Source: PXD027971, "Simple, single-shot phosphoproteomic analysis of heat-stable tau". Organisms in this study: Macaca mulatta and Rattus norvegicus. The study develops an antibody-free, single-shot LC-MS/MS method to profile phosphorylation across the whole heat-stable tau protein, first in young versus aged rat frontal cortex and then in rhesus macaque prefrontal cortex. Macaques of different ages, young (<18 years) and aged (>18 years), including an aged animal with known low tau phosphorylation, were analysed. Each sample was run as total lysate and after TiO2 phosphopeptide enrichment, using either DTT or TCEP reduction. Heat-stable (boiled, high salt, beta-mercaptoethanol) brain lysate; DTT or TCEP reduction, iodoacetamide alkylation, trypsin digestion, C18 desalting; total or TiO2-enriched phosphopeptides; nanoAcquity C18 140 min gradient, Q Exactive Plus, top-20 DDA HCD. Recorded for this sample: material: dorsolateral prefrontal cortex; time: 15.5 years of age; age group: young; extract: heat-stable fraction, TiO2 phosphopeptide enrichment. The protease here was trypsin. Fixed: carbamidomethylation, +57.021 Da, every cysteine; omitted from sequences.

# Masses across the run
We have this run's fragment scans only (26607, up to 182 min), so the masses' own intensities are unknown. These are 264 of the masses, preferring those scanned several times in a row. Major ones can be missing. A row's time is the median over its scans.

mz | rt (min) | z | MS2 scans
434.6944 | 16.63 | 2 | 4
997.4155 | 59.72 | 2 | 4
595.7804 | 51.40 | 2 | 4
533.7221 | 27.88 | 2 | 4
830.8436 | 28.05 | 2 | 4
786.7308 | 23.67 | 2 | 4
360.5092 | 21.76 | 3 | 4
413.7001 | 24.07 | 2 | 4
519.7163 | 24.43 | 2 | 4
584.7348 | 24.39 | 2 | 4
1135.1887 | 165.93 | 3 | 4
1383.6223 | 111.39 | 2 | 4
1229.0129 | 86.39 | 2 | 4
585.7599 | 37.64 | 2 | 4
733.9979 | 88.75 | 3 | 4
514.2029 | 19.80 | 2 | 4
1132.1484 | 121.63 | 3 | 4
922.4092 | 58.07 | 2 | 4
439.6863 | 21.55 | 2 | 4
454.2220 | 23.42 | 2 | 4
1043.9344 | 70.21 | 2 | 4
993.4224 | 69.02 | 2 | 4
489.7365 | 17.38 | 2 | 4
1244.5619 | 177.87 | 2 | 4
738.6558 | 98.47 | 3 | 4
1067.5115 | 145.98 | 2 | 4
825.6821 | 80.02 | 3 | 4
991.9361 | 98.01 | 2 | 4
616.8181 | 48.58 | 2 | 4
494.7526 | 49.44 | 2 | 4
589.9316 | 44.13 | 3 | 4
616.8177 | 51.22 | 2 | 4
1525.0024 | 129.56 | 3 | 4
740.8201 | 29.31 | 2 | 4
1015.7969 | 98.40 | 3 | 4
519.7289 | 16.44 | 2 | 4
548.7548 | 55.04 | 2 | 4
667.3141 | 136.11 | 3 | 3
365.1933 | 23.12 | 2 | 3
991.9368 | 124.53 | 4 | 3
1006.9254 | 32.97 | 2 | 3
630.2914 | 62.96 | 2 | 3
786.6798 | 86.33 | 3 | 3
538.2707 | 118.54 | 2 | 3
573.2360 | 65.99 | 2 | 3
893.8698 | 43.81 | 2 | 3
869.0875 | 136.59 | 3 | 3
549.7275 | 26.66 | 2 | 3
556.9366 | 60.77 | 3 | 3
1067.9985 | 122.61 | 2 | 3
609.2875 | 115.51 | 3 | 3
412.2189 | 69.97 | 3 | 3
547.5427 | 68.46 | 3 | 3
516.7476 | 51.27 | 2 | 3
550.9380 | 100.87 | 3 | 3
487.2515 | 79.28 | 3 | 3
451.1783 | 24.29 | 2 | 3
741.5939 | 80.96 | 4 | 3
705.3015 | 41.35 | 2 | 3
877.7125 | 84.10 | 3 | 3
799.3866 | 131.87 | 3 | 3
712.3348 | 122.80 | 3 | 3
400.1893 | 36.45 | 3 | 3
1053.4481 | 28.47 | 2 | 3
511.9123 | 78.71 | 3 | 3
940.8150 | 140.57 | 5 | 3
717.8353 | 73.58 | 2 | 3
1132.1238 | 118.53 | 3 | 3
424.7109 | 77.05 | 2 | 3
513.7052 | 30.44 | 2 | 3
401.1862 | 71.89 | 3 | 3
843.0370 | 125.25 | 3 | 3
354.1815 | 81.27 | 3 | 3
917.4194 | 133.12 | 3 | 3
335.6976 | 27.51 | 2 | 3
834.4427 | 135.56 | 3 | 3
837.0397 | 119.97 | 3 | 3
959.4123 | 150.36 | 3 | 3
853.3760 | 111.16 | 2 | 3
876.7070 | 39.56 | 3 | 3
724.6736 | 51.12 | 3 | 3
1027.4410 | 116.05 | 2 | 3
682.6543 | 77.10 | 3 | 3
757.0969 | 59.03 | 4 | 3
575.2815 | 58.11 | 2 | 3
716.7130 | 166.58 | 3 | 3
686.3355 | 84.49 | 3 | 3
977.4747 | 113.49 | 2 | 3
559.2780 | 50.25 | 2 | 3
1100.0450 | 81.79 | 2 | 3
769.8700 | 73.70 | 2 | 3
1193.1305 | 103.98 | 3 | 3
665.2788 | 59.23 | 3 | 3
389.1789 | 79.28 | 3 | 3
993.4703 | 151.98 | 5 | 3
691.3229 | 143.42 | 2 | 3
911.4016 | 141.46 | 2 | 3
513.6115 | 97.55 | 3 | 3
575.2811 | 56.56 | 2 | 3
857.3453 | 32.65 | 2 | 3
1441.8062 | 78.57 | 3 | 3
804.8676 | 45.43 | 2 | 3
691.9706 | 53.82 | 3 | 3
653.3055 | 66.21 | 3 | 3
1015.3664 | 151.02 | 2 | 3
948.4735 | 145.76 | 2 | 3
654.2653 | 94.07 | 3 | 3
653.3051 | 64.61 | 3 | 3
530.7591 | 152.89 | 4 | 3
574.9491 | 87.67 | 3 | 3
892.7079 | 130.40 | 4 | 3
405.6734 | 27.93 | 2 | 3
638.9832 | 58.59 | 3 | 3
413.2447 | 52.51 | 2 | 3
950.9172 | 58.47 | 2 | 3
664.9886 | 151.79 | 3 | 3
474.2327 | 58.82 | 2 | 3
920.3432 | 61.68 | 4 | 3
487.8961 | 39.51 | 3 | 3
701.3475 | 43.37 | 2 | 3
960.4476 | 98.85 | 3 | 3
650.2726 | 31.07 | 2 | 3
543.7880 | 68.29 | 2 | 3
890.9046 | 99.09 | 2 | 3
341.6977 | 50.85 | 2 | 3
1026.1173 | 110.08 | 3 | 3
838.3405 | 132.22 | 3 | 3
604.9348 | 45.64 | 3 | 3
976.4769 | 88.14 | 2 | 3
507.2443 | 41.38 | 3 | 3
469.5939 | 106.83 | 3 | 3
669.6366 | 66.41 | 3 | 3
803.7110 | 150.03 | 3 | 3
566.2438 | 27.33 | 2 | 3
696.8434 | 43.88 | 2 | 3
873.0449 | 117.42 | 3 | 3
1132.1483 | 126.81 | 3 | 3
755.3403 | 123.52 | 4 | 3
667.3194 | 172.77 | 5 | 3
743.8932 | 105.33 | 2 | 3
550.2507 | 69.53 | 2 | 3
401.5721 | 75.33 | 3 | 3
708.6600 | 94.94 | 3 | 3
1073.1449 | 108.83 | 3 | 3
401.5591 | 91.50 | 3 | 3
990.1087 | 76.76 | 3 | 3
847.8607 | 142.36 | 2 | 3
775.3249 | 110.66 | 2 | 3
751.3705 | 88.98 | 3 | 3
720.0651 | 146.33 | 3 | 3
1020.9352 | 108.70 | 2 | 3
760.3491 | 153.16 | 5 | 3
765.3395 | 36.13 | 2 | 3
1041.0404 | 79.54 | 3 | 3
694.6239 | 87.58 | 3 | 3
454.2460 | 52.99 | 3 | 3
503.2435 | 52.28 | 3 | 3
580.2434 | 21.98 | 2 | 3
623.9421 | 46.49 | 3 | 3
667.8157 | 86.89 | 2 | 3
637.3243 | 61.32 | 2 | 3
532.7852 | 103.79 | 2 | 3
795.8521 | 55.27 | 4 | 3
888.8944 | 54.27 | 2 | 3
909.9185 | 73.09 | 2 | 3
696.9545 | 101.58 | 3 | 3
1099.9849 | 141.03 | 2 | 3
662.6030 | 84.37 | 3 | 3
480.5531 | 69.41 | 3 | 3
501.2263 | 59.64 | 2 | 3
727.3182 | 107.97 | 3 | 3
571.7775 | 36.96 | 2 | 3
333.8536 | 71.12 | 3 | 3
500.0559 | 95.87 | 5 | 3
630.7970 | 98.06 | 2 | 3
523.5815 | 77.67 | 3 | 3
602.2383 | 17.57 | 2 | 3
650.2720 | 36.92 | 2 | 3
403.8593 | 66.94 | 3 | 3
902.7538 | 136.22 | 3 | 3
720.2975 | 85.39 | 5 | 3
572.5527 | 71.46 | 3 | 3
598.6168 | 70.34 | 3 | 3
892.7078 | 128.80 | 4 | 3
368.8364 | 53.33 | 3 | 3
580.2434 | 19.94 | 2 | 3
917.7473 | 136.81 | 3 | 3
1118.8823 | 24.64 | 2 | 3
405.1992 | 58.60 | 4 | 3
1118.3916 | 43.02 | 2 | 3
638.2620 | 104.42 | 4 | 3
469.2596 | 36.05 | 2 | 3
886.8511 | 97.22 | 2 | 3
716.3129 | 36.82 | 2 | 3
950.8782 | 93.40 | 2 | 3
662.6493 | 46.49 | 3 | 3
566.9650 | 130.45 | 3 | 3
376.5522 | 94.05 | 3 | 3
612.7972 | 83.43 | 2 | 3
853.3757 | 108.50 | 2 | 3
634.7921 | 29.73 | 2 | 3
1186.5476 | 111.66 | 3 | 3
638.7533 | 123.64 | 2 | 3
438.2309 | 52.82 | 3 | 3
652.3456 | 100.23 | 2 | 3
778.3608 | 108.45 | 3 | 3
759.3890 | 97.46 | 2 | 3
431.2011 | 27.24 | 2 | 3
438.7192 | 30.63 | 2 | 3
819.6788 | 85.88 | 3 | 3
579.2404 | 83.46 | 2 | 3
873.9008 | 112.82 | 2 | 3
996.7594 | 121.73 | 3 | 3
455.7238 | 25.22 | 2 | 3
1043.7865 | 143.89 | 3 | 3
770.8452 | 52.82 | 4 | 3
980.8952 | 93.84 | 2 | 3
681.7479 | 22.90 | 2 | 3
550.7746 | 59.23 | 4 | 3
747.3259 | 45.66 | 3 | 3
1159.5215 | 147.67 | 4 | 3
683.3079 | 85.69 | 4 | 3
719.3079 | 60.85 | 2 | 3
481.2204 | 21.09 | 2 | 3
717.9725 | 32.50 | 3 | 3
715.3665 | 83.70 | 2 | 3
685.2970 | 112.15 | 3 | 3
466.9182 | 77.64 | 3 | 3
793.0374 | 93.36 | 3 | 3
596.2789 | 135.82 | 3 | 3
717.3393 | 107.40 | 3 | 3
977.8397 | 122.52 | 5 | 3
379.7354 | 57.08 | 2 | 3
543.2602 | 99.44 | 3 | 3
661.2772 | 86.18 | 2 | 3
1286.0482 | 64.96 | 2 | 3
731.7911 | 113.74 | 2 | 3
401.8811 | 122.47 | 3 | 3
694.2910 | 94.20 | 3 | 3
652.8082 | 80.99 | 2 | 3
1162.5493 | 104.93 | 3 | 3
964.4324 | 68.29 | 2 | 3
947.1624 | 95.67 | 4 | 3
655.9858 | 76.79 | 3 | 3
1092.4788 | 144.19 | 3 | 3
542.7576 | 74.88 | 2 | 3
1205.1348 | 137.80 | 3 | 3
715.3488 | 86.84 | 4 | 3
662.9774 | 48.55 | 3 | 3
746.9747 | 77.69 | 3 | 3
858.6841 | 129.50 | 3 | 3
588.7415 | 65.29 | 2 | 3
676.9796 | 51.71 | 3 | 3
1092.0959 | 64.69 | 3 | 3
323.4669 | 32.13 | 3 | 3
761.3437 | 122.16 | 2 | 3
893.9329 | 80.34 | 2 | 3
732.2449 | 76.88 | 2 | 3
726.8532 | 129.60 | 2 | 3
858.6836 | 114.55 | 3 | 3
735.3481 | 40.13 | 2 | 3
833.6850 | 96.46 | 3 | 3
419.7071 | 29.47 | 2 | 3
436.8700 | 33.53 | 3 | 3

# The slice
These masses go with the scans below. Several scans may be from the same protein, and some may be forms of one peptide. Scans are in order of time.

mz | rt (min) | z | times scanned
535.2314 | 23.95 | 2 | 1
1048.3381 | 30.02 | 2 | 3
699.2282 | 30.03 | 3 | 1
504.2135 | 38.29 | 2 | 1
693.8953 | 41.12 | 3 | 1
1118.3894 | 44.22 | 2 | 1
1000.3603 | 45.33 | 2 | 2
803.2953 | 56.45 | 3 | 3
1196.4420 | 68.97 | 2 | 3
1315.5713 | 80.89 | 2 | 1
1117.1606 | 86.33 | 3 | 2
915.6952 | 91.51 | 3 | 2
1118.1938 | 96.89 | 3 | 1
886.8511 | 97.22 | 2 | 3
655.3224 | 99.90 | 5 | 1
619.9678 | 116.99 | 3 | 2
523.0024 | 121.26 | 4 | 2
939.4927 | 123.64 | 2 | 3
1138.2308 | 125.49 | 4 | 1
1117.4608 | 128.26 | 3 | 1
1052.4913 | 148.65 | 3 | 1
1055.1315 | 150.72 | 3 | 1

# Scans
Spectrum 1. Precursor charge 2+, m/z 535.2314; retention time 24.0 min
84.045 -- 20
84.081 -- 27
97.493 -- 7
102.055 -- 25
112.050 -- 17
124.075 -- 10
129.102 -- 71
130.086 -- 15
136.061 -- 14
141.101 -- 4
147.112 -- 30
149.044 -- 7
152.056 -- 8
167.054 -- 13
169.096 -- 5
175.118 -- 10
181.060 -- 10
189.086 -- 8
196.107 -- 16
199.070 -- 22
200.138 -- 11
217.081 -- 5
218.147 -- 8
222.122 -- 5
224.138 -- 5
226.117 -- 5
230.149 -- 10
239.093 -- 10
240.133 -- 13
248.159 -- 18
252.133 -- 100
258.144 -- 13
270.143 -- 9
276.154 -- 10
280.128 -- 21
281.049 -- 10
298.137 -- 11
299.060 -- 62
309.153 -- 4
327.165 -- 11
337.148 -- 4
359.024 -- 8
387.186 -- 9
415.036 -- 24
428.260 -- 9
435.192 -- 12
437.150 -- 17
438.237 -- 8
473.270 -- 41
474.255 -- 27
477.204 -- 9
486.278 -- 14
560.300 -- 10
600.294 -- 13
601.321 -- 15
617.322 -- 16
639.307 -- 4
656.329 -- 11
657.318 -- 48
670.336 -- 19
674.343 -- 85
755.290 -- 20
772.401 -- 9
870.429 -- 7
Shortlist: {"ES[+79.9663]VGGSPQTK": 0.99}
Source protein: Dematin (DMTN, I0FPW9)
Peaks accounted for: 84.045 imm. E-H2O | 84.081 imm. K-NH3 | 102.055 a(1) | 129.102 y(1)-H2O | 130.086 y(1)-NH3 | 147.112 y(1) | 199.070 b(2)-H3PO4 | 230.149 y(2)-H2O | 248.159 y(2) | 298.137 b(3)-H3PO4 | 309.153 internal PQT-H2O | 327.165 internal PQT | 473.270 y(4) | 560.300 y(5) | 600.294 y(6)-NH3 | 617.322 y(6) | 656.329 y(7)-H2O | 657.318 y(7)-NH3 | 674.343 y(7)

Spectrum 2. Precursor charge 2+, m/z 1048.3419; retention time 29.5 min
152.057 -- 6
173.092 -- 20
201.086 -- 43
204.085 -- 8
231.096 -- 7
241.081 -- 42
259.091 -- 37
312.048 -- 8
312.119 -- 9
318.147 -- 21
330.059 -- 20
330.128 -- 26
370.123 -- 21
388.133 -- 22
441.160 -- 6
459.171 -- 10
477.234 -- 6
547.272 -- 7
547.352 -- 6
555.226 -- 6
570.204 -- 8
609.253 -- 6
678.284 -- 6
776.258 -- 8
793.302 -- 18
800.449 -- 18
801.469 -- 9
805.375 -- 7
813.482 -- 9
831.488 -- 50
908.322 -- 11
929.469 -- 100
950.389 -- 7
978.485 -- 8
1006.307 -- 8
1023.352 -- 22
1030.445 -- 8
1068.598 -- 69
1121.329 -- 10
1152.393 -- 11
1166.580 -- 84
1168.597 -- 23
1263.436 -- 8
Shortlist: {"AEEEEEEEDDDS[+79.9663]GEEM[+15.9949]K": 0.99}
Source protein: Dematin (DMTN, I0FPW9)
Peaks accounted for: 173.092 a(2) | 201.086 b(2) | 312.119 b(3)-H2O | 330.128 b(3) | 370.123 internal EEE-H2O | 388.133 internal EEE | 441.160 b(4)-H2O | 459.171 b(4) | 570.204 b(5)-H2O | 609.253 y(5) | 776.258 y(6) | 793.302 y(7)-H3PO4 | 908.322 y(8)-H3PO4 | 1006.307 y(8) | 1023.352 y(9)-H3PO4 | 1121.329 y(9) | 1152.393 y(10)-H3PO4

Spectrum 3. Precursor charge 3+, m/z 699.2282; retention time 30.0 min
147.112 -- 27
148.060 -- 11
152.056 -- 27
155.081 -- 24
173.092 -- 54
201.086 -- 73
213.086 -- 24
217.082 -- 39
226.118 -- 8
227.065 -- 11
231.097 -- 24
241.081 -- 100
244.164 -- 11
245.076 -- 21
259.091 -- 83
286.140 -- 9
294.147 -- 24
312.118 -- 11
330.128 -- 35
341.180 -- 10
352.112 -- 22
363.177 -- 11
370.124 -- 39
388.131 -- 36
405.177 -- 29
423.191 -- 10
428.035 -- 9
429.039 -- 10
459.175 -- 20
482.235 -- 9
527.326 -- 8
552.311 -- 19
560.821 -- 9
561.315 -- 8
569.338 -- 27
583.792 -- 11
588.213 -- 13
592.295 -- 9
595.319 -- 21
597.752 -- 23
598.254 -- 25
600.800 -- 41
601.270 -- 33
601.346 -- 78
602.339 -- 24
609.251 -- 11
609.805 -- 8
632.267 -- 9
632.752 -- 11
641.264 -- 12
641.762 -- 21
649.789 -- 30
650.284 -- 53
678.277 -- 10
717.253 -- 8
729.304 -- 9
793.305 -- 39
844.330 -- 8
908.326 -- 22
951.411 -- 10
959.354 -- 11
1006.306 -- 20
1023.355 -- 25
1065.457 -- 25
Same neutral mass as scan 2, at another charge. Shared peaks include scan 2's b(2), b(3), b(4), y(5) and y(8).
Shortlist: {"AEEEEEEEDDDS[+79.9663]GEEM[+15.9949]K": 0.99}
Source protein: Dematin (DMTN, I0FPW9)
Peaks accounted for: 147.112 y(1) | 173.092 a(2) | 201.086 b(2) | 294.147 y(2) | 312.118 b(3)-H2O | 330.128 b(3) | 370.124 internal EEE-H2O | 388.131 internal EEE | 405.177 y(3)-H2O | 423.191 y(3) | 459.175 b(4) | 588.213 b(5) | 609.251 y(5) | 678.277 y(6)-H3PO4 | 717.253 b(6) | 793.305 y(7)-H3PO4 | 908.326 y(8)-H3PO4 | 1006.306 y(8) | 1023.355 y(9)-H3PO4

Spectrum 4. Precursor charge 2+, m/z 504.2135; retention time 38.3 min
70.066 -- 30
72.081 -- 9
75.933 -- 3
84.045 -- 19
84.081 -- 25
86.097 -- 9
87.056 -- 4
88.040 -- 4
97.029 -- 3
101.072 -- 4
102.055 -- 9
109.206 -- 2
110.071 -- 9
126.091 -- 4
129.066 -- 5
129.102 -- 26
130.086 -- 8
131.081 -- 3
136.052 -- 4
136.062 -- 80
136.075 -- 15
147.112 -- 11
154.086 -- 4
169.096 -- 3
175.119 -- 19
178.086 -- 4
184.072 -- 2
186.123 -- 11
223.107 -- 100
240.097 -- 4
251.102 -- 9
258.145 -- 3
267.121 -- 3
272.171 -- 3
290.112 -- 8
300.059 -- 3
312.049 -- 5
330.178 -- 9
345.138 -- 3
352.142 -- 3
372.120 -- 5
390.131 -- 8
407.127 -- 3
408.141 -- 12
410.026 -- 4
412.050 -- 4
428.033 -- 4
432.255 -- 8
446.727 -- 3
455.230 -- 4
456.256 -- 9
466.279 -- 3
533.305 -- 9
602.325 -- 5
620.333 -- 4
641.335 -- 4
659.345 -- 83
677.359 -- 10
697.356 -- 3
Shortlist: {"SYGS[+79.9663]TASVR": 0.90, "S[+79.9663]YGSTASVR": 0.10}
Localization is not certain.
Source protein: LysM and putative peptidoglycan-binding domain-containing protein 2 (LYSMD2, H9FSH5)
Fragments explained for the first candidate: 72.081 imm. V | 136.075 imm. Y | 175.119 y(1) | 223.107 a(2) | 251.102 b(2) | 258.145 internal ASV | 290.112 b(3)-H2O | 330.178 y(7)-H3PO4^2 | 432.255 y(4) | 455.230 parent-H3PO4^2 | 533.305 y(5) | 602.325 y(6)-H3PO4 | 659.345 y(7)-H3PO4

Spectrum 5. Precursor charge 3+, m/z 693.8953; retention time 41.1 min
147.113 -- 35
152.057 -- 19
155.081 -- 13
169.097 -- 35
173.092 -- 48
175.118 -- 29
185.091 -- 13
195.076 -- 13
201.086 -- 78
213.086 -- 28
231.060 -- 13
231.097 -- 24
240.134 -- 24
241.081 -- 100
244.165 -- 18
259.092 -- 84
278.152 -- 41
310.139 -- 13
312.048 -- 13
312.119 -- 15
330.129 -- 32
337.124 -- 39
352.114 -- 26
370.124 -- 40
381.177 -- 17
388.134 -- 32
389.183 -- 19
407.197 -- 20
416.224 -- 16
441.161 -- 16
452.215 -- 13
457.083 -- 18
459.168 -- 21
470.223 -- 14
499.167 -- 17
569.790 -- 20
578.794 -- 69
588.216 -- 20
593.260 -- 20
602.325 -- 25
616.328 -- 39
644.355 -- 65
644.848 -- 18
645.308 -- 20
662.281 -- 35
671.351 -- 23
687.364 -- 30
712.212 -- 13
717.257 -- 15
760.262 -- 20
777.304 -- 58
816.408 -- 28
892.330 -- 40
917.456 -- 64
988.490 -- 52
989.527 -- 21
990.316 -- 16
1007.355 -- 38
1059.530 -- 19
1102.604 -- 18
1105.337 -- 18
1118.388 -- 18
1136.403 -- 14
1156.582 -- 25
Relative to scan 3, this peptide measures about 16.00 Da lighter. Recurring here: scan 3's b(2), b(3), b(4), b(5), b(6) and y(1). Moved by the same mass: scan 3's y(2) to 278.152, y(3) to 407.197, y(5) to 593.260, y(8) to 990.316.
Shortlist: {"AEEEEEEEDDDS[+79.9663]GEEMK": 0.99}
Source protein: Dematin (DMTN, I0FPW9)
Peaks accounted for: 147.113 y(1) | 173.092 a(2) | 201.086 b(2) | 278.152 y(2) | 312.119 b(3)-H2O | 330.129 b(3) | 370.124 internal EEE-H2O | 388.134 internal EEE | 389.183 y(3)-H2O | 407.197 y(3) | 441.161 b(4)-H2O | 459.168 b(4) | 588.216 b(5) | 593.260 y(5) | 662.281 y(6)-H3PO4 | 717.257 b(6) | 760.262 y(6) | 777.304 y(7)-H3PO4 | 892.330 y(8)-H3PO4 | 990.316 y(8) | 1007.355 y(9)-H3PO4 | 1105.337 y(9) | 1136.403 y(10)-H3PO4

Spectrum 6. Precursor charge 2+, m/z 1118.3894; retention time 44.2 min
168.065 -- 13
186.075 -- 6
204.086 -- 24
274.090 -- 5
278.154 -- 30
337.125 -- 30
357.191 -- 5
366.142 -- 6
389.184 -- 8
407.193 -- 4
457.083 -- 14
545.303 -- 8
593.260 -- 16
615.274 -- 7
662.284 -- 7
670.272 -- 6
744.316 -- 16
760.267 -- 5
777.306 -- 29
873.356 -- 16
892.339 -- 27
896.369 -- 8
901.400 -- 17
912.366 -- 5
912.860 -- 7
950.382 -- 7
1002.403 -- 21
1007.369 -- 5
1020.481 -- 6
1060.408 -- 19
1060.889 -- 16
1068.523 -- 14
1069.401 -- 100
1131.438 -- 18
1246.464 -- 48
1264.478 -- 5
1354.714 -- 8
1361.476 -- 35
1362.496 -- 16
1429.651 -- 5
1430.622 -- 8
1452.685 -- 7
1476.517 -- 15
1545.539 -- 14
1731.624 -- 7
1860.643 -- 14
Compared with scan 5, the neutral mass is about 156.10 Da heavier. Shared peaks include that scan's y(2), y(3), y(5) and y(6). Shifted by that mass: that scan's b(2) to 357.191 (b(3) here), b(4) to 615.274 (b(5) here), b(5) to 744.316 (b(6) here), b(6) to 873.356 (b(7) here).
Shortlist: {"RAEEEEEEEDDDS[+79.9663]GEEMK": 0.99}
Source protein: Dematin (DMTN, I0FPW9)
Peaks accounted for: 278.154 y(2) | 357.191 b(3) | 389.184 y(3)-H2O | 407.193 y(3) | 593.260 y(5) | 615.274 b(5) | 662.284 y(6)-H3PO4 | 744.316 b(6) | 760.267 y(6) | 777.306 y(7)-H3PO4 | 873.356 b(7) | 892.339 y(8)-H3PO4 | 1002.403 b(8) | 1007.369 y(9)-H3PO4 | 1069.401 parent-H3PO4^2 | 1131.438 b(9) | 1246.464 b(10) | 1361.476 b(11) | 1476.517 b(12) | 1545.539 b(13)-H3PO4 | 1731.624 b(15)-H3PO4 | 1860.643 b(16)-H3PO4

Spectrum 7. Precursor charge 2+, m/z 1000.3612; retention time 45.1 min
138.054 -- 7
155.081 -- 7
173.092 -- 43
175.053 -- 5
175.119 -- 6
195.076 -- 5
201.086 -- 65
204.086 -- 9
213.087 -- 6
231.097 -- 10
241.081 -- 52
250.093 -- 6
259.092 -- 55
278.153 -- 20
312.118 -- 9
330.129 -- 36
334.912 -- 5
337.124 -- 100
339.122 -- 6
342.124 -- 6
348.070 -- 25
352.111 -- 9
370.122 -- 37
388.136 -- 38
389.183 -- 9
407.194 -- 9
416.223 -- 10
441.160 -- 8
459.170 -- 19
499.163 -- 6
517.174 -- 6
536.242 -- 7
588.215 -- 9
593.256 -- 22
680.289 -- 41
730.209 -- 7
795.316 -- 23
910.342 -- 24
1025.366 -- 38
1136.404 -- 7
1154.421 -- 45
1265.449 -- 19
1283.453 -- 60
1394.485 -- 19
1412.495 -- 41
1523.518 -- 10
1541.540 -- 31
Compared with scan 5, this peptide measures about 79.96 Da lighter. Shared peaks include that scan's b(2), b(3), b(4), b(5), y(2), y(3) and y(5). Moved by the same mass: that scan's y(6) to 680.289, y(8) to 910.342, y(9) to 1025.366.
Shortlist: {"AEEEEEEEDDDSGEEMK": 0.99}
Source protein: Dematin (DMTN, I0FPW9)
Peaks accounted for: 173.092 a(2) | 201.086 b(2) | 231.097 internal EE-CO | 241.081 internal EE-H2O | 259.092 internal EE | 278.153 y(2) | 312.118 b(3)-H2O | 330.129 b(3) | 370.122 internal EEE-H2O | 388.136 internal EEE | 389.183 y(3)-H2O | 407.194 y(3) | 441.160 b(4)-H2O | 459.170 b(4) | 517.174 internal EEEE | 536.242 y(4) | 588.215 b(5) | 593.256 y(5) | 680.289 y(6) | 795.316 y(7) | 910.342 y(8) | 1025.366 y(9) | 1136.404 y(10)-H2O | 1154.421 y(10) | 1265.449 y(11)-H2O | 1283.453 y(11) | 1394.485 y(12)-H2O | 1412.495 y(12) | 1523.518 y(13)-H2O | 1541.540 y(13)

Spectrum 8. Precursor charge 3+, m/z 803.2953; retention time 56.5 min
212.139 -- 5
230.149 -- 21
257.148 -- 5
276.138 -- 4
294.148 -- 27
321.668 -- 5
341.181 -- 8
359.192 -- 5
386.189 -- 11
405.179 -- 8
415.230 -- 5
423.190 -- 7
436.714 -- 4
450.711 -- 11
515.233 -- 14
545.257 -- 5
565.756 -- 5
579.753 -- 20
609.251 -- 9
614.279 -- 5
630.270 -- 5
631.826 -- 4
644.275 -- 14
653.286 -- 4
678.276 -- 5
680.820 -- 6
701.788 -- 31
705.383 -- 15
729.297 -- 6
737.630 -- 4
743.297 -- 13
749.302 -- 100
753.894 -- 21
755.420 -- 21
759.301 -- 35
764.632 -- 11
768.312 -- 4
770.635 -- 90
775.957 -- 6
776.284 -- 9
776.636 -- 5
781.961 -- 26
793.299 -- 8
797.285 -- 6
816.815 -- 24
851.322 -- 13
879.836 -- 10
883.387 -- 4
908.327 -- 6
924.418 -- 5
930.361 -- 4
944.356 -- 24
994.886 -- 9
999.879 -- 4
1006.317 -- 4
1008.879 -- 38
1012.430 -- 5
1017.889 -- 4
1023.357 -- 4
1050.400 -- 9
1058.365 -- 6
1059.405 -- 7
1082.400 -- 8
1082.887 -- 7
Relative to scan 3, this peptide measures about 312.20 Da heavier. Recurring here: scan 3's y(2), y(3) and y(5).
Shortlist: {"RRAEEEEEEEDDDS[+79.9663]GEEM[+15.9949]K": 0.99}
Source protein: Dematin (DMTN, I0FPW9)
Peaks accounted for: 230.149 y(2)-CH4SO | 257.148 b(4)^2 | 276.138 y(2)-H2O | 294.148 y(2) | 321.668 b(5)^2 | 359.192 y(3)-CH4SO | 386.189 b(6)^2 | 405.179 y(3)-H2O | 423.190 y(3) | 450.711 b(7)^2 | 515.233 b(8)^2 | 545.257 y(5)-CH4SO | 579.753 b(9)^2 | 609.251 y(5) | 644.275 b(10)^2 | 678.276 y(6)-H3PO4 | 701.788 b(11)^2 | 759.301 b(12)^2 | 770.635 parent-H3PO4^3 | 781.961 parent-CH4SO^3 | 793.299 y(7)-H3PO4 | 797.285 parent-H2O^3 | 816.815 b(13)^2 | 851.322 b(14)-H3PO4^2 | 879.836 b(15)-H3PO4^2 | 883.387 b(7)-NH3 | 908.327 y(8)-H3PO4 | 944.356 b(16)-H3PO4^2 | 1008.879 b(17)-H3PO4^2 | 1012.430 b(8)-NH3 | 1023.357 y(9)-H3PO4 | 1082.400 b(18)-H3PO4^2

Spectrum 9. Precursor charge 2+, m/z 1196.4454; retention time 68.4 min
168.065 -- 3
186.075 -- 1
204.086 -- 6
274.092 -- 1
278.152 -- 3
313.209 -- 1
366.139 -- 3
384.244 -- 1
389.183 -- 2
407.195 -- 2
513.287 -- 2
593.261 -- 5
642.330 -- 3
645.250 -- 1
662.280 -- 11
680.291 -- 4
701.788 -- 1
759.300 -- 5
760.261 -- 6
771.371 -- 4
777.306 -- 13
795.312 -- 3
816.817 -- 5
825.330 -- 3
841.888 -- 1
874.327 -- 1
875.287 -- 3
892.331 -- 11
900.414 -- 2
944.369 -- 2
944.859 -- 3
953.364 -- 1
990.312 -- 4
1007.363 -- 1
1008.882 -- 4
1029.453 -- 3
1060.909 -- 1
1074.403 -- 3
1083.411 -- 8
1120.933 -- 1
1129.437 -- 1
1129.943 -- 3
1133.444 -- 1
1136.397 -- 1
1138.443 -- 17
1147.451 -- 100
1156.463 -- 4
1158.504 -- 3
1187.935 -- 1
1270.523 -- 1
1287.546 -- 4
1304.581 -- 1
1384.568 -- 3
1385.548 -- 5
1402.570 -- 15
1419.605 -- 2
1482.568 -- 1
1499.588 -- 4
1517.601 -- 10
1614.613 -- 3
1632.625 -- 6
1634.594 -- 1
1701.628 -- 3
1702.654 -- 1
Compared with scan 8, this peptide measures about 15.99 Da lighter. Shared peaks include scan 8's b(11)^2, b(12)^2 and b(13)^2. Shifted by that mass: scan 8's y(2) to 278.152, y(3) to 407.195, y(5) to 593.261.
Shortlist: {"RRAEEEEEEEDDDS[+79.9663]GEEMK": 0.99}
Source protein: Dematin (DMTN, I0FPW9)
Peaks accounted for: 278.152 y(2) | 313.209 b(2) | 384.244 b(3) | 389.183 y(3)-H2O | 407.195 y(3) | 513.287 b(4) | 593.261 y(5) | 642.330 b(5) | 662.280 y(6)-H3PO4 | 701.788 b(11)^2 | 759.300 b(12)^2 | 760.261 y(6) | 771.371 b(6) | 777.306 y(7)-H3PO4 | 816.817 b(13)^2 | 875.287 y(7) | 892.331 y(8)-H3PO4 | 900.414 b(7) | 944.369 b(16)-H3PO4^2 | 990.312 y(8) | 1007.363 y(9)-H3PO4 | 1008.882 b(17)-H3PO4^2 | 1029.453 b(8) | 1074.403 b(18)-H3PO4^2 | 1136.397 y(10)-H3PO4 | 1147.451 parent-H3PO4^2 | 1158.504 b(9) | 1187.935 parent-NH3^2 | 1270.523 b(10)-NH3 | 1287.546 b(10) | 1384.568 b(11)-H2O | 1385.548 b(11)-NH3 | 1402.570 b(11) | 1499.588 b(12)-H2O | 1517.601 b(12) | 1614.613 b(13)-H2O | 1632.625 b(13) | 1701.628 b(14)-H3PO4

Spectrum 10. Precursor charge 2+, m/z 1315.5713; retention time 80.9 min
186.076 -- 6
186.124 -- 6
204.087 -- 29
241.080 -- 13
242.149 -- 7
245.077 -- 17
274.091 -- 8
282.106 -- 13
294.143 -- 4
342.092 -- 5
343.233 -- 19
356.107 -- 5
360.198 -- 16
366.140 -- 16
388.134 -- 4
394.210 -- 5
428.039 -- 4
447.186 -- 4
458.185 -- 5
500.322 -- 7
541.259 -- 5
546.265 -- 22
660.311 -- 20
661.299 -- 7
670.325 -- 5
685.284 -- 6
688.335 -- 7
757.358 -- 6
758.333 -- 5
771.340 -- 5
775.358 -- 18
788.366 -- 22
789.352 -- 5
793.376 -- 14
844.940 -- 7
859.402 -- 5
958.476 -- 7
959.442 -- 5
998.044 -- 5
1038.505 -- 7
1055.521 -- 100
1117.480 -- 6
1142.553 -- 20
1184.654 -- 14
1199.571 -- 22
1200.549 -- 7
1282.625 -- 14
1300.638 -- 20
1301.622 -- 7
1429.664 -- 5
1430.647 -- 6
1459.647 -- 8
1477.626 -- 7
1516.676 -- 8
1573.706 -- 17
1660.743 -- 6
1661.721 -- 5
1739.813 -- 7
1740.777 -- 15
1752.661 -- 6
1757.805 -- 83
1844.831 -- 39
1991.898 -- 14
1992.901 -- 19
Shortlist: {"LQS[+79.9663]TEFSPSGSETGSPGLQNGEGQR": 0.75, "LQST[+79.9663]EFSPSGSETGSPGLQNGEGQR": 0.25}
Localization is not certain.
Source protein: Dematin (DMTN, I0FPW9)
Fragments explained for the first candidate: 242.149 b(2) | 360.198 y(3) | 458.185 internal PSGSE | 541.259 b(5)-H3PO4 | 546.265 y(5) | 660.311 y(6) | 688.335 b(6)-H3PO4 | 771.340 y(7)-NH3 | 775.358 b(7)-H3PO4 | 788.366 y(7) | 958.476 y(9) | 959.442 b(9)-H3PO4 | 1038.505 y(10)-NH3 | 1055.521 y(10) | 1142.553 y(11) | 1199.571 y(12) | 1282.625 y(13)-H2O | 1300.638 y(13) | 1429.664 y(14) | 1477.626 b(15)-H3PO4 | 1516.676 y(15) | 1573.706 y(16) | 1660.743 y(17) | 1739.813 y(18)-H2O | 1740.777 y(18)-NH3 | 1757.805 y(18) | 1844.831 y(19) | 1991.898 y(20) | 1992.901 y(20)+i

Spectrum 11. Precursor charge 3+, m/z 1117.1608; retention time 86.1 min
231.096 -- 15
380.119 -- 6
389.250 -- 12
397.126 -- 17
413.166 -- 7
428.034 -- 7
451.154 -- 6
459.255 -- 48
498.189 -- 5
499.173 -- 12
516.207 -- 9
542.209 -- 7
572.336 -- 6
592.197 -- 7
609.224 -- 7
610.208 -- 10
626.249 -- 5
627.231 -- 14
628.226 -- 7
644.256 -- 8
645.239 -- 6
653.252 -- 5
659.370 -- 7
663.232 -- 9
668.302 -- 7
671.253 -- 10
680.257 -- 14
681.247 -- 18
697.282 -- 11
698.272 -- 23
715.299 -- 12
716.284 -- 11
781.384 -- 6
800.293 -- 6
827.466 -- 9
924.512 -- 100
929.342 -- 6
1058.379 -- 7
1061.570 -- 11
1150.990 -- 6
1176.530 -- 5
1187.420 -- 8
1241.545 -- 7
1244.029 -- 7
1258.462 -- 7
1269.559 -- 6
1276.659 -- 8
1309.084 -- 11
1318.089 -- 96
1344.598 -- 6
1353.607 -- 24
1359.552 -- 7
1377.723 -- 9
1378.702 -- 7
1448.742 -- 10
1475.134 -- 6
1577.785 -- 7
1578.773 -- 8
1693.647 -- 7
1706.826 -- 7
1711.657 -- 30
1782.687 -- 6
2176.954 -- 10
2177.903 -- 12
Shortlist: {"TEGNNQAPGEEEEEEEEATNTHPPASLPSQK": 0.99}
Source protein: Chromogranin-A (CHGA, H9FPA7)
Peaks accounted for: 231.096 b(2) | 413.166 internal PGEE | 459.255 y(4) | 498.189 b(5)-H2O | 499.173 b(5)-NH3 | 516.207 b(5) | 542.209 internal PGEEE | 572.336 y(5) | 626.249 b(6)-H2O | 627.231 b(6)-NH3 | 644.256 b(6) | 659.370 y(6) | 671.253 internal PGEEEE | 697.282 b(7)-H2O | 698.272 b(7)-NH3 | 715.299 b(7) | 827.466 y(8) | 924.512 y(9) | 1061.570 y(10) | 1176.530 y(21)^2 | 1269.559 y(23)^2 | 1276.659 y(12) | 1309.084 y(24)-H2O^2 | 1318.089 y(24)^2 | 1344.598 y(25)-H2O^2 | 1353.607 y(25)^2 | 1377.723 y(13) | 1448.742 y(14) | 1577.785 y(15) | 1706.826 y(16)

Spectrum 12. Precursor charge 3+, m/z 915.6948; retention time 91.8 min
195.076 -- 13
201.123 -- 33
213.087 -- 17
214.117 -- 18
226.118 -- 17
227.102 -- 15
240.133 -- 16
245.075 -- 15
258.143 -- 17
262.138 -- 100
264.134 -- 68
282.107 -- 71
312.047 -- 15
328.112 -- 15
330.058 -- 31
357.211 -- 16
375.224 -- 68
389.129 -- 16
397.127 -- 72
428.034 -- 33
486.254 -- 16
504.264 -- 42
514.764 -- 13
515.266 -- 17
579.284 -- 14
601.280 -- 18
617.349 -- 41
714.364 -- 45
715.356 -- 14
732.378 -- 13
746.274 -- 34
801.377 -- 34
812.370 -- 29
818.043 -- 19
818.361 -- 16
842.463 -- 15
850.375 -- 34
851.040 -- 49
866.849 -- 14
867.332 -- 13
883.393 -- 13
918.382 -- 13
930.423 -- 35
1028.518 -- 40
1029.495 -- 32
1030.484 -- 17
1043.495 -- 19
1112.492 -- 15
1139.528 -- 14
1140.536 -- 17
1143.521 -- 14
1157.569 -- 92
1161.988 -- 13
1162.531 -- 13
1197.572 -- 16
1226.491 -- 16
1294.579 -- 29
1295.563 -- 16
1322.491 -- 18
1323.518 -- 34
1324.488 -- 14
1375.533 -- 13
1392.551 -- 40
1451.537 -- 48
Shortlist: no reliable match

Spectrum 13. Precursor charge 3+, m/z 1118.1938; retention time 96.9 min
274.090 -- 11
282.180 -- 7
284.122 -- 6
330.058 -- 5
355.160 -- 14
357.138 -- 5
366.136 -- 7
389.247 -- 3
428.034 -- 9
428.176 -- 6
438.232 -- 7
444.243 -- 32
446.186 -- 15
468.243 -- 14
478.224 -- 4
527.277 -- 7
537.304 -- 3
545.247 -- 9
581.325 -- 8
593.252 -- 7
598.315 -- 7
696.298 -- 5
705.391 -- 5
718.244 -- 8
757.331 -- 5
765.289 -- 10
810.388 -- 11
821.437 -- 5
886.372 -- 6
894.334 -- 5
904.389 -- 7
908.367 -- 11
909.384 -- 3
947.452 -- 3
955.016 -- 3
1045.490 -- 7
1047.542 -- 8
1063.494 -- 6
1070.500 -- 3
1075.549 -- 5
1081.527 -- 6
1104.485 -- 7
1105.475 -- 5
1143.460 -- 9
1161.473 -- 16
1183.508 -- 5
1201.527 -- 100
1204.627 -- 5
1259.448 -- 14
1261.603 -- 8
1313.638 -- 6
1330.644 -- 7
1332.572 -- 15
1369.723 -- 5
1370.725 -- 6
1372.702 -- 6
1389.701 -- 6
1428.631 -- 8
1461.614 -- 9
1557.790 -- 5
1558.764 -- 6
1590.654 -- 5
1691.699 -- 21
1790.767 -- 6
Shortlist: {"ADPALLNN[+0.9840]HSNLKPAPTAPAVPS[+79.9663]SPDAT[+79.9663]PEAK": 0.50, "ADPALLN[+0.9840]NHSNLKPAPTAPAVPS[+79.9663]SPDAT[+79.9663]PEAK": 0.35, "ADPALLNNHSN[+0.9840]LKPAPTAPAVPS[+79.9663]SPDAT[+79.9663]PEAK": 0.05}
Source protein: BM88 antigen (EGK_05829, A0A8J8Y4J7)
Fragments explained for the first candidate: 282.180 internal PAL | 284.122 b(3) | 355.160 b(4) | 438.232 internal PAPTA | 444.243 y(4) | 468.243 b(5) | 527.277 y(5)-H3PO4 | 581.325 b(6) | 598.315 y(6)-H3PO4 | 696.298 y(6) | 810.388 b(8) | 908.367 y(8) | 947.452 b(9) | 1047.542 b(21)^2 | 1161.473 y(11)-H3PO4 | 1259.448 y(11) | 1261.603 b(12) | 1389.701 b(13) | 1428.631 y(14)-H3PO4 | 1557.790 b(15)

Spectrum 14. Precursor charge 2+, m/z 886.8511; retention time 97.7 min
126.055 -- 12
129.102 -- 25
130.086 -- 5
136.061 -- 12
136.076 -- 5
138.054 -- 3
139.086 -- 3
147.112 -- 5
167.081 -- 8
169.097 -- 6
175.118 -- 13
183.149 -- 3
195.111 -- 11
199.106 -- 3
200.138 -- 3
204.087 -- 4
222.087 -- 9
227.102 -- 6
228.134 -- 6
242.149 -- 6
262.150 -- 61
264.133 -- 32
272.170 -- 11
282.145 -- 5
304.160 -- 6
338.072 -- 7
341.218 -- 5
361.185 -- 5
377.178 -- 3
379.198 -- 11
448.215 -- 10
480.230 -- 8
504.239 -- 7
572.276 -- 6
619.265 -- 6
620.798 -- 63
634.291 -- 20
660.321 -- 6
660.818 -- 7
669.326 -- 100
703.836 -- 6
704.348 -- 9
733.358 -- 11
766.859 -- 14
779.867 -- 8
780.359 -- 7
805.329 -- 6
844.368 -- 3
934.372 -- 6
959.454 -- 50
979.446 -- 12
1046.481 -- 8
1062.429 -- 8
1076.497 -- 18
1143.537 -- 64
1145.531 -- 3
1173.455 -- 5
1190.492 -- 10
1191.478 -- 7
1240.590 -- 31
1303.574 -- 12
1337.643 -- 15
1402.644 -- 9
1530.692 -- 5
Shortlist: {"S[+79.9663]TS[+79.9663]PPPSPEVWADSR": 0.70, "ST[+79.9663]S[+79.9663]PPPSPEVWADSR": 0.25}
Localization is not certain.
Source protein: Dematin (DMTN, I0FPW9)
Fragments explained for the first candidate: 175.118 y(1) | 195.111 internal PP | 199.106 internal PE-CO | 227.102 internal PE | 262.150 y(2) | 264.133 internal PPS-H2O | 282.145 internal PPS | 338.072 b(3)-H3PO4 | 377.178 y(3) | 379.198 internal PPPS | 448.215 y(4) | 480.230 y(8)^2 | 572.276 y(10)^2 | 620.798 y(11)^2 | 634.291 y(5) | 660.321 y(12)-H2O^2 | 660.818 y(12)-NH3^2 | 669.326 y(12)^2 | 703.836 y(13)-H3PO4^2 | 733.358 y(6) | 959.454 y(8) | 1046.481 y(9) | 1143.537 y(10) | 1240.590 y(11) | 1337.643 y(12)

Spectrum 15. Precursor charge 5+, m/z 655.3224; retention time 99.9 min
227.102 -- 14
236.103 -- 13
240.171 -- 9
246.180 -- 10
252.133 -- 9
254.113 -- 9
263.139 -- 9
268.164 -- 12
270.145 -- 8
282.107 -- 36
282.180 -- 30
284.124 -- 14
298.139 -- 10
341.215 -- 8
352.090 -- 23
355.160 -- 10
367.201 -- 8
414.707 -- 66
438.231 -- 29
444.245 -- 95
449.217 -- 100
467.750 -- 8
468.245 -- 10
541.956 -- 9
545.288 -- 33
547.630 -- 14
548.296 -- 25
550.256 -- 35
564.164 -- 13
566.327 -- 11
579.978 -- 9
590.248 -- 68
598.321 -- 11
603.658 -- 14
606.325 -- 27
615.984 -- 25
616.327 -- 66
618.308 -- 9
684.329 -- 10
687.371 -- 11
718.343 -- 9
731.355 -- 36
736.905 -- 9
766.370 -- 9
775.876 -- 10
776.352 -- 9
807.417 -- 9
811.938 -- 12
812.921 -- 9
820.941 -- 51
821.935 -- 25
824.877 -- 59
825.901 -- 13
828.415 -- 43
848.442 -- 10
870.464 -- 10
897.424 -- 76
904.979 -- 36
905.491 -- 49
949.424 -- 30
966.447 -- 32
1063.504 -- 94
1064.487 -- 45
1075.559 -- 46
Shortlist: {"ADPALLNNHSNLKPAPTAPAVPSS[+79.9663]PDATPEAK isolated at M+1": 0.75, "ADPALLNNHS[+79.9663]NLKPAPTAPAVPSSPDATPEAK isolated at M+1": 0.10, "another sequence or form": 0.15}
Localization is not certain.
Source protein: BM88 antigen (EGK_05829, A0A8J8Y4J7), if the peptide is right
Fragments explained for the first candidate: 227.102 internal PE | 252.133 internal APT-H2O | 268.164 internal PAV | 270.145 internal APT | 282.180 internal PAL | 284.124 b(3) | 298.139 internal PEA | 341.215 internal LLN | 352.090 internal PSS[+79.9663] | 355.160 b(4) | 414.707 y(8)^2 | 438.231 internal PAPTA | 444.245 y(4) | 449.217 y(9)-H3PO4^2 | 468.245 b(5) | 545.288 y(5) | 590.248 y(11)^2 | 598.321 y(6)-H2O | 616.327 y(6) | 731.355 y(7) | 828.415 y(8) | 897.424 y(9)-H3PO4

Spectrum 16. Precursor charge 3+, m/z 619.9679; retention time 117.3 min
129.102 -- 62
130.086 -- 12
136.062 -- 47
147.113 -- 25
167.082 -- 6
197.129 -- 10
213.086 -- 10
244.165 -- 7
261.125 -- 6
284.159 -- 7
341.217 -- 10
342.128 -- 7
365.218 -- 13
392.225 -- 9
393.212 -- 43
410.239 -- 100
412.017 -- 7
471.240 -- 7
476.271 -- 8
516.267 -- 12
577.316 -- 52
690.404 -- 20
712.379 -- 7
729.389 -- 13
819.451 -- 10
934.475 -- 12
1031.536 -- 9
Shortlist: {"FKEQLT[+79.9663]PDEITSLEK": 0.99}
Source protein: Transcription factor A, mitochondrial (TFAM, F7FXP0)
Peaks accounted for: 129.102 y(1)-H2O | 130.086 y(1)-NH3 | 147.113 y(1) | 342.128 internal PDE | 471.240 b(8)-H3PO4^2 | 476.271 y(4) | 516.267 y(9)^2 | 577.316 y(5) | 690.404 y(6) | 729.389 b(6)-H3PO4 | 819.451 y(7) | 934.475 y(8) | 1031.536 y(9)

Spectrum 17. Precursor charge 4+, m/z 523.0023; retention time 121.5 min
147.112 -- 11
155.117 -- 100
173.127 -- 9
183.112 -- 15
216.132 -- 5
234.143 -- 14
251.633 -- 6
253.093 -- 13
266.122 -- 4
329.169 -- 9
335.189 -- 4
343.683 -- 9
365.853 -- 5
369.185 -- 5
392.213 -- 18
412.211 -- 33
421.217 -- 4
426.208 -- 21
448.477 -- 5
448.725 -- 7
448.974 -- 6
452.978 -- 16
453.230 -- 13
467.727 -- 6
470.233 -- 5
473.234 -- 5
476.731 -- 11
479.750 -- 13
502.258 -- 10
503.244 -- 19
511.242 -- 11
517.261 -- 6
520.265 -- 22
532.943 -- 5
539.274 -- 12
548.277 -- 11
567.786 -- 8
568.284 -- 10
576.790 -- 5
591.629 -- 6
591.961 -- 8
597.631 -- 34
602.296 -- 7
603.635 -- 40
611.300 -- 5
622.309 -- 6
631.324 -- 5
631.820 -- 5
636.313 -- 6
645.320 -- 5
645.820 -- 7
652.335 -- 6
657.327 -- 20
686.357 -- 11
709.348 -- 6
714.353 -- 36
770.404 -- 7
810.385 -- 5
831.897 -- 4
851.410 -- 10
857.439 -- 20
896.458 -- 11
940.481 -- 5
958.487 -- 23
Shortlist: {"S[+79.9663]LPDRTPFHTSLHQGTSK": 0.65, "SLPDRT[+79.9663]PFHTSLHQGTSK": 0.35}
Localization is not certain.
Source protein: Dematin (DMTN, I0FPW9)
Fragments explained for the first candidate: 147.112 y(1) | 183.112 b(2)-H3PO4 | 216.132 y(2)-H2O | 234.143 y(2) | 251.633 y(5)-H2O^2 | 253.093 a(2) | 266.122 internal HQ | 329.169 y(6)^2 | 335.189 y(3) | 365.853 y(10)^3 | 369.185 internal PDR | 392.213 y(4) | 448.725 b(8)-H3PO4^2 | 452.978 y(16)^4 | 453.230 y(16)^4+i | 470.233 internal PDRT | 479.750 y(9)^2 | 502.258 y(5)-H2O | 503.244 y(5)-NH3 | 517.261 b(9)-H3PO4^2 | 520.265 y(5) | 532.943 y(14)^3 | 539.274 y(10)-H2O^2 | 548.277 y(10)^2 | 567.786 b(10)-H3PO4^2 | 568.284 b(10)-H3PO4^2+i | 603.635 y(16)^3 | 611.300 b(11)-H3PO4^2 | 652.335 b(6)-H3PO4 | 657.327 y(6) | 714.353 internal PDRTPF | 770.404 y(7) | 857.439 y(8) | 896.458 b(8)-H3PO4 | 940.481 y(9)-H2O | 958.487 y(9)

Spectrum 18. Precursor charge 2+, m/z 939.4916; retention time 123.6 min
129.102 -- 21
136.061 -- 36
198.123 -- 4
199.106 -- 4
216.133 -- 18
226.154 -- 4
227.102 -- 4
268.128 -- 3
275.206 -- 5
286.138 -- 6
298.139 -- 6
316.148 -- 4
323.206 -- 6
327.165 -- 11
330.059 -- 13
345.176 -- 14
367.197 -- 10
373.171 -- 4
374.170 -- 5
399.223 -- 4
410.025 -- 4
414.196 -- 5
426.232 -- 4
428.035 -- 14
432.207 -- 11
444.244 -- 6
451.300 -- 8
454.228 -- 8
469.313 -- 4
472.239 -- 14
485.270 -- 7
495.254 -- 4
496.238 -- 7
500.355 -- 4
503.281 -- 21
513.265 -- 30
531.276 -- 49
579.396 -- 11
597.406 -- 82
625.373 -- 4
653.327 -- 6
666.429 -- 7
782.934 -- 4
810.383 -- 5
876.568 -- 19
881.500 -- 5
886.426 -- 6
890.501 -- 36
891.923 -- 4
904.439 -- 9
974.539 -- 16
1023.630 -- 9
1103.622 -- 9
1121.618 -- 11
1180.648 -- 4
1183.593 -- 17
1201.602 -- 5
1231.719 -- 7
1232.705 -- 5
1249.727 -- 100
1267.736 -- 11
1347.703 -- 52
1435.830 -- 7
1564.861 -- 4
Shortlist: {"ELTSICSIPIS[+79.9663]KPKPK": 0.70, "another sequence or form": 0.30}
Peaks accounted for: 129.102 y(1)-H2O | 226.154 y(2)-H2O | 323.206 internal PKP | 451.300 y(4)-H2O | 469.313 y(4) | 597.406 y(5) | 666.429 y(6)-H3PO4 | 876.568 y(8)-H3PO4 | 886.426 b(8)-H2O | 890.501 parent-H3PO4^2 | 904.439 b(8) | 974.539 y(8) | 1183.593 b(11)-H3PO4

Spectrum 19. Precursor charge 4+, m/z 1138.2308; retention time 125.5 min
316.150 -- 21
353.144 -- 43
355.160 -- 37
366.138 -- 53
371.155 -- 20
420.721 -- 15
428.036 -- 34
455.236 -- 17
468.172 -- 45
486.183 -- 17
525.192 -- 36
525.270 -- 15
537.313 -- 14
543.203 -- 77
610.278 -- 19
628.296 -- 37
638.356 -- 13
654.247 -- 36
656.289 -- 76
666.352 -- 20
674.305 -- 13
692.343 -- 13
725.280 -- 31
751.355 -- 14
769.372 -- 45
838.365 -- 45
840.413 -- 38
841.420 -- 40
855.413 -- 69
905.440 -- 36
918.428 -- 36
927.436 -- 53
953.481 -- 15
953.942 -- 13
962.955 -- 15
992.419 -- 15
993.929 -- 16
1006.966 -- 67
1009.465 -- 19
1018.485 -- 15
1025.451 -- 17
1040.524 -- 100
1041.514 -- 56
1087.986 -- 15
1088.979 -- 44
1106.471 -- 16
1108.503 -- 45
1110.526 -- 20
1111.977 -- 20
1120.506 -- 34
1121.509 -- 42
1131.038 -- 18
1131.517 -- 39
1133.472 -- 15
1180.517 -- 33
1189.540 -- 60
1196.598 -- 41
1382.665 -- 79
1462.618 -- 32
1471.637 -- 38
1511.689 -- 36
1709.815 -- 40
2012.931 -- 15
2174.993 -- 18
Shortlist: unassigned

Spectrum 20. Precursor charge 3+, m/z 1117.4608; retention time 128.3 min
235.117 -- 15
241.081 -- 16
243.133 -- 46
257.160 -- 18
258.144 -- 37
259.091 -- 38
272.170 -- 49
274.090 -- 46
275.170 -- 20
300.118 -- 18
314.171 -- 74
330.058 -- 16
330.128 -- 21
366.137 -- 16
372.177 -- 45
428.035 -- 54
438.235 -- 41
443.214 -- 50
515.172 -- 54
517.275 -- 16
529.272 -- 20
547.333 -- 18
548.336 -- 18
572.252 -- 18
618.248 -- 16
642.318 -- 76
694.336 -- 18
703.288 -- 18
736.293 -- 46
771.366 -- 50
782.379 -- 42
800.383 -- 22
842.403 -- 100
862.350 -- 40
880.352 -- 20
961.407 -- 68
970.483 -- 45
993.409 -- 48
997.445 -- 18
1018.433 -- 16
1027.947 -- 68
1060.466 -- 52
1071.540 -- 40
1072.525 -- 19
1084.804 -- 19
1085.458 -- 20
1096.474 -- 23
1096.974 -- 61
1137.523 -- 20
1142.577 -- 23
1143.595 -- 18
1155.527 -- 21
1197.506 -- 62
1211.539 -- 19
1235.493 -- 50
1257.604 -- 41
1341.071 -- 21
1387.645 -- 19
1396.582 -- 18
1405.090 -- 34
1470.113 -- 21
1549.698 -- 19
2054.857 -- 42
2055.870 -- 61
Shortlist: not identified

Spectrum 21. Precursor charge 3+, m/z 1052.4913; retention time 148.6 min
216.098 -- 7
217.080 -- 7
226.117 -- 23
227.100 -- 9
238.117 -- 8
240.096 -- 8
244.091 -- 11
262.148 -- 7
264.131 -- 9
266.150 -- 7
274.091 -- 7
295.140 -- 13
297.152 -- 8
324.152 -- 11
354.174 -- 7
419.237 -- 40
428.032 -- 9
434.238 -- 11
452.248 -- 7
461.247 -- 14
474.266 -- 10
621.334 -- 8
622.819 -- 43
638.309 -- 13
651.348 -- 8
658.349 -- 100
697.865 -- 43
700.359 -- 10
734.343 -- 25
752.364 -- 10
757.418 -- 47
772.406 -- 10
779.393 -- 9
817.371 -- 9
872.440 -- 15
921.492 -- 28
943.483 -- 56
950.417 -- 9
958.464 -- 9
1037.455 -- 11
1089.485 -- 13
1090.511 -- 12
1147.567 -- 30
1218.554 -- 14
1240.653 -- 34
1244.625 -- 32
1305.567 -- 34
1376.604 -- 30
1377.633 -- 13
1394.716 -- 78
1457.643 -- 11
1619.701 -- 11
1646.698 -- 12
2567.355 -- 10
Shortlist: unidentified

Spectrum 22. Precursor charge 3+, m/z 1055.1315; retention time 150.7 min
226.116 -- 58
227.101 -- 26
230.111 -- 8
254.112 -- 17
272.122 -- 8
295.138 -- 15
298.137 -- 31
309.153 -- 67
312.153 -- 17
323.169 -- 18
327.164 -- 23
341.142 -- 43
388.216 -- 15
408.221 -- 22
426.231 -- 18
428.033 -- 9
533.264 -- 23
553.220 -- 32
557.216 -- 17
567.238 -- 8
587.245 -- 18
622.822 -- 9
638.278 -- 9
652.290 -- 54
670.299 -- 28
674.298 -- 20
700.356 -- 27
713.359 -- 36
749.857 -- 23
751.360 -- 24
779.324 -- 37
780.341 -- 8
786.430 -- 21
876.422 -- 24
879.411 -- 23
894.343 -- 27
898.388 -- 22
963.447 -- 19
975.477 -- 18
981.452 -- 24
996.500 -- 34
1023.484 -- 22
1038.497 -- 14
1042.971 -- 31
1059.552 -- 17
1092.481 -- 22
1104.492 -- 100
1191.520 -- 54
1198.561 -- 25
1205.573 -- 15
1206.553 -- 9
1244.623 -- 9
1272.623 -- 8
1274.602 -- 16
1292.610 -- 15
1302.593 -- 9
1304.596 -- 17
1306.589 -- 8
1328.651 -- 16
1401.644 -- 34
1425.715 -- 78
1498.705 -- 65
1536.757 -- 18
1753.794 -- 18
Shortlist: {"DEPQTVPDVPSFGES[+79.9663]PPLSPIDMDTQER": 0.80, "DEPQTVPDVPS[+79.9663]FGESPPLSPIDMDTQER": 0.10}
Localization is not certain.
Source protein: Transcription factor JunD (JUND, A0A1D5R6J9)
Fragments explained for the first candidate: 309.153 internal PQT-H2O | 312.153 internal VPD | 327.164 internal PQT | 426.231 internal PQTV | 533.264 y(4) | 553.220 b(5)-H2O | 652.290 b(6)-H2O | 670.299 b(6) | 749.857 y(13)^2 | 779.324 y(6) | 894.343 y(7) | 963.447 b(9)-H2O | 981.452 b(9) | 1042.971 y(19)-H3PO4^2 | 1104.492 y(9) | 1191.520 y(10) | 1198.561 y(22)-H3PO4^2 | 1304.596 y(11) | 1401.644 y(12) | 1498.705 y(13) | 1753.794 y(16)-H3PO4

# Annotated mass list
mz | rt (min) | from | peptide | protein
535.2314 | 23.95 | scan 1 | ES[+79.9663]VGGSPQTK | DMTN
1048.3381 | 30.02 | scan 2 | AEEEEEEEDDDS[+79.9663]GEEM[+15.9949]K | DMTN
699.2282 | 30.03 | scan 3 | AEEEEEEEDDDS[+79.9663]GEEM[+15.9949]K | DMTN
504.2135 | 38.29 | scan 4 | SYGS[+79.9663]TASVR (site uncertain) | LYSMD2
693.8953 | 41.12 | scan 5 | AEEEEEEEDDDS[+79.9663]GEEMK | DMTN
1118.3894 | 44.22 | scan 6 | RAEEEEEEEDDDS[+79.9663]GEEMK | DMTN
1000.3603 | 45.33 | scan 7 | AEEEEEEEDDDSGEEMK | DMTN
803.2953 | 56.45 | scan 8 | RRAEEEEEEEDDDS[+79.9663]GEEM[+15.9949]K | DMTN
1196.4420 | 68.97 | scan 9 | RRAEEEEEEEDDDS[+79.9663]GEEMK | DMTN
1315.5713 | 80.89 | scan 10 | LQS[+79.9663]TEFSPSGSETGSPGLQNGEGQR (site uncertain) | DMTN
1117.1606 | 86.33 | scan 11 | TEGNNQAPGEEEEEEEEATNTHPPASLPSQK | CHGA
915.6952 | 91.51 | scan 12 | no label | -
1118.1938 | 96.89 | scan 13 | ADPALLNN[+0.9840]HSNLKPAPTAPAVPS[+79.9663]SPDAT[+79.9663]PEAK (uncertain) | BM88 antigen (A0A8J8Y4J7)
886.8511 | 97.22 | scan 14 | S[+79.9663]TS[+79.9663]PPPSPEVWADSR (site uncertain) | DMTN
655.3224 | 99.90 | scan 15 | ADPALLNNHSNLKPAPTAPAVPSS[+79.9663]PDATPEAK isolated at M+1 (uncertain) | BM88 antigen (A0A8J8Y4J7), if the peptide is right
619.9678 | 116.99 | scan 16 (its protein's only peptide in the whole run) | FKEQLT[+79.9663]PDEITSLEK | TFAM (rests on one peptide)
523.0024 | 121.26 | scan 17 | S[+79.9663]LPDRTPFHTSLHQGTSK (site uncertain) | DMTN
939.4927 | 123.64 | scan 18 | ELTSICSIPIS[+79.9663]KPKPK (uncertain) | -
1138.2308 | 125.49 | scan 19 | no label | -
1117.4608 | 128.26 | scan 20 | no label | -
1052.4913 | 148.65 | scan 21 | no label | -
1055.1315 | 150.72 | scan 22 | DEPQTVPDVPSFGES[+79.9663]PPLSPIDMDTQER (site uncertain) | JUND

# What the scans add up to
- Scans 1, 2, 3, 5, 6, 7, 8, 9, 10, 14 and 17: 7 peptides of Dematin (DMTN, I0FPW9). These scans cover residues 90-104, 151-160, 213-231, 269-286 and 301-325 of its 405 residues.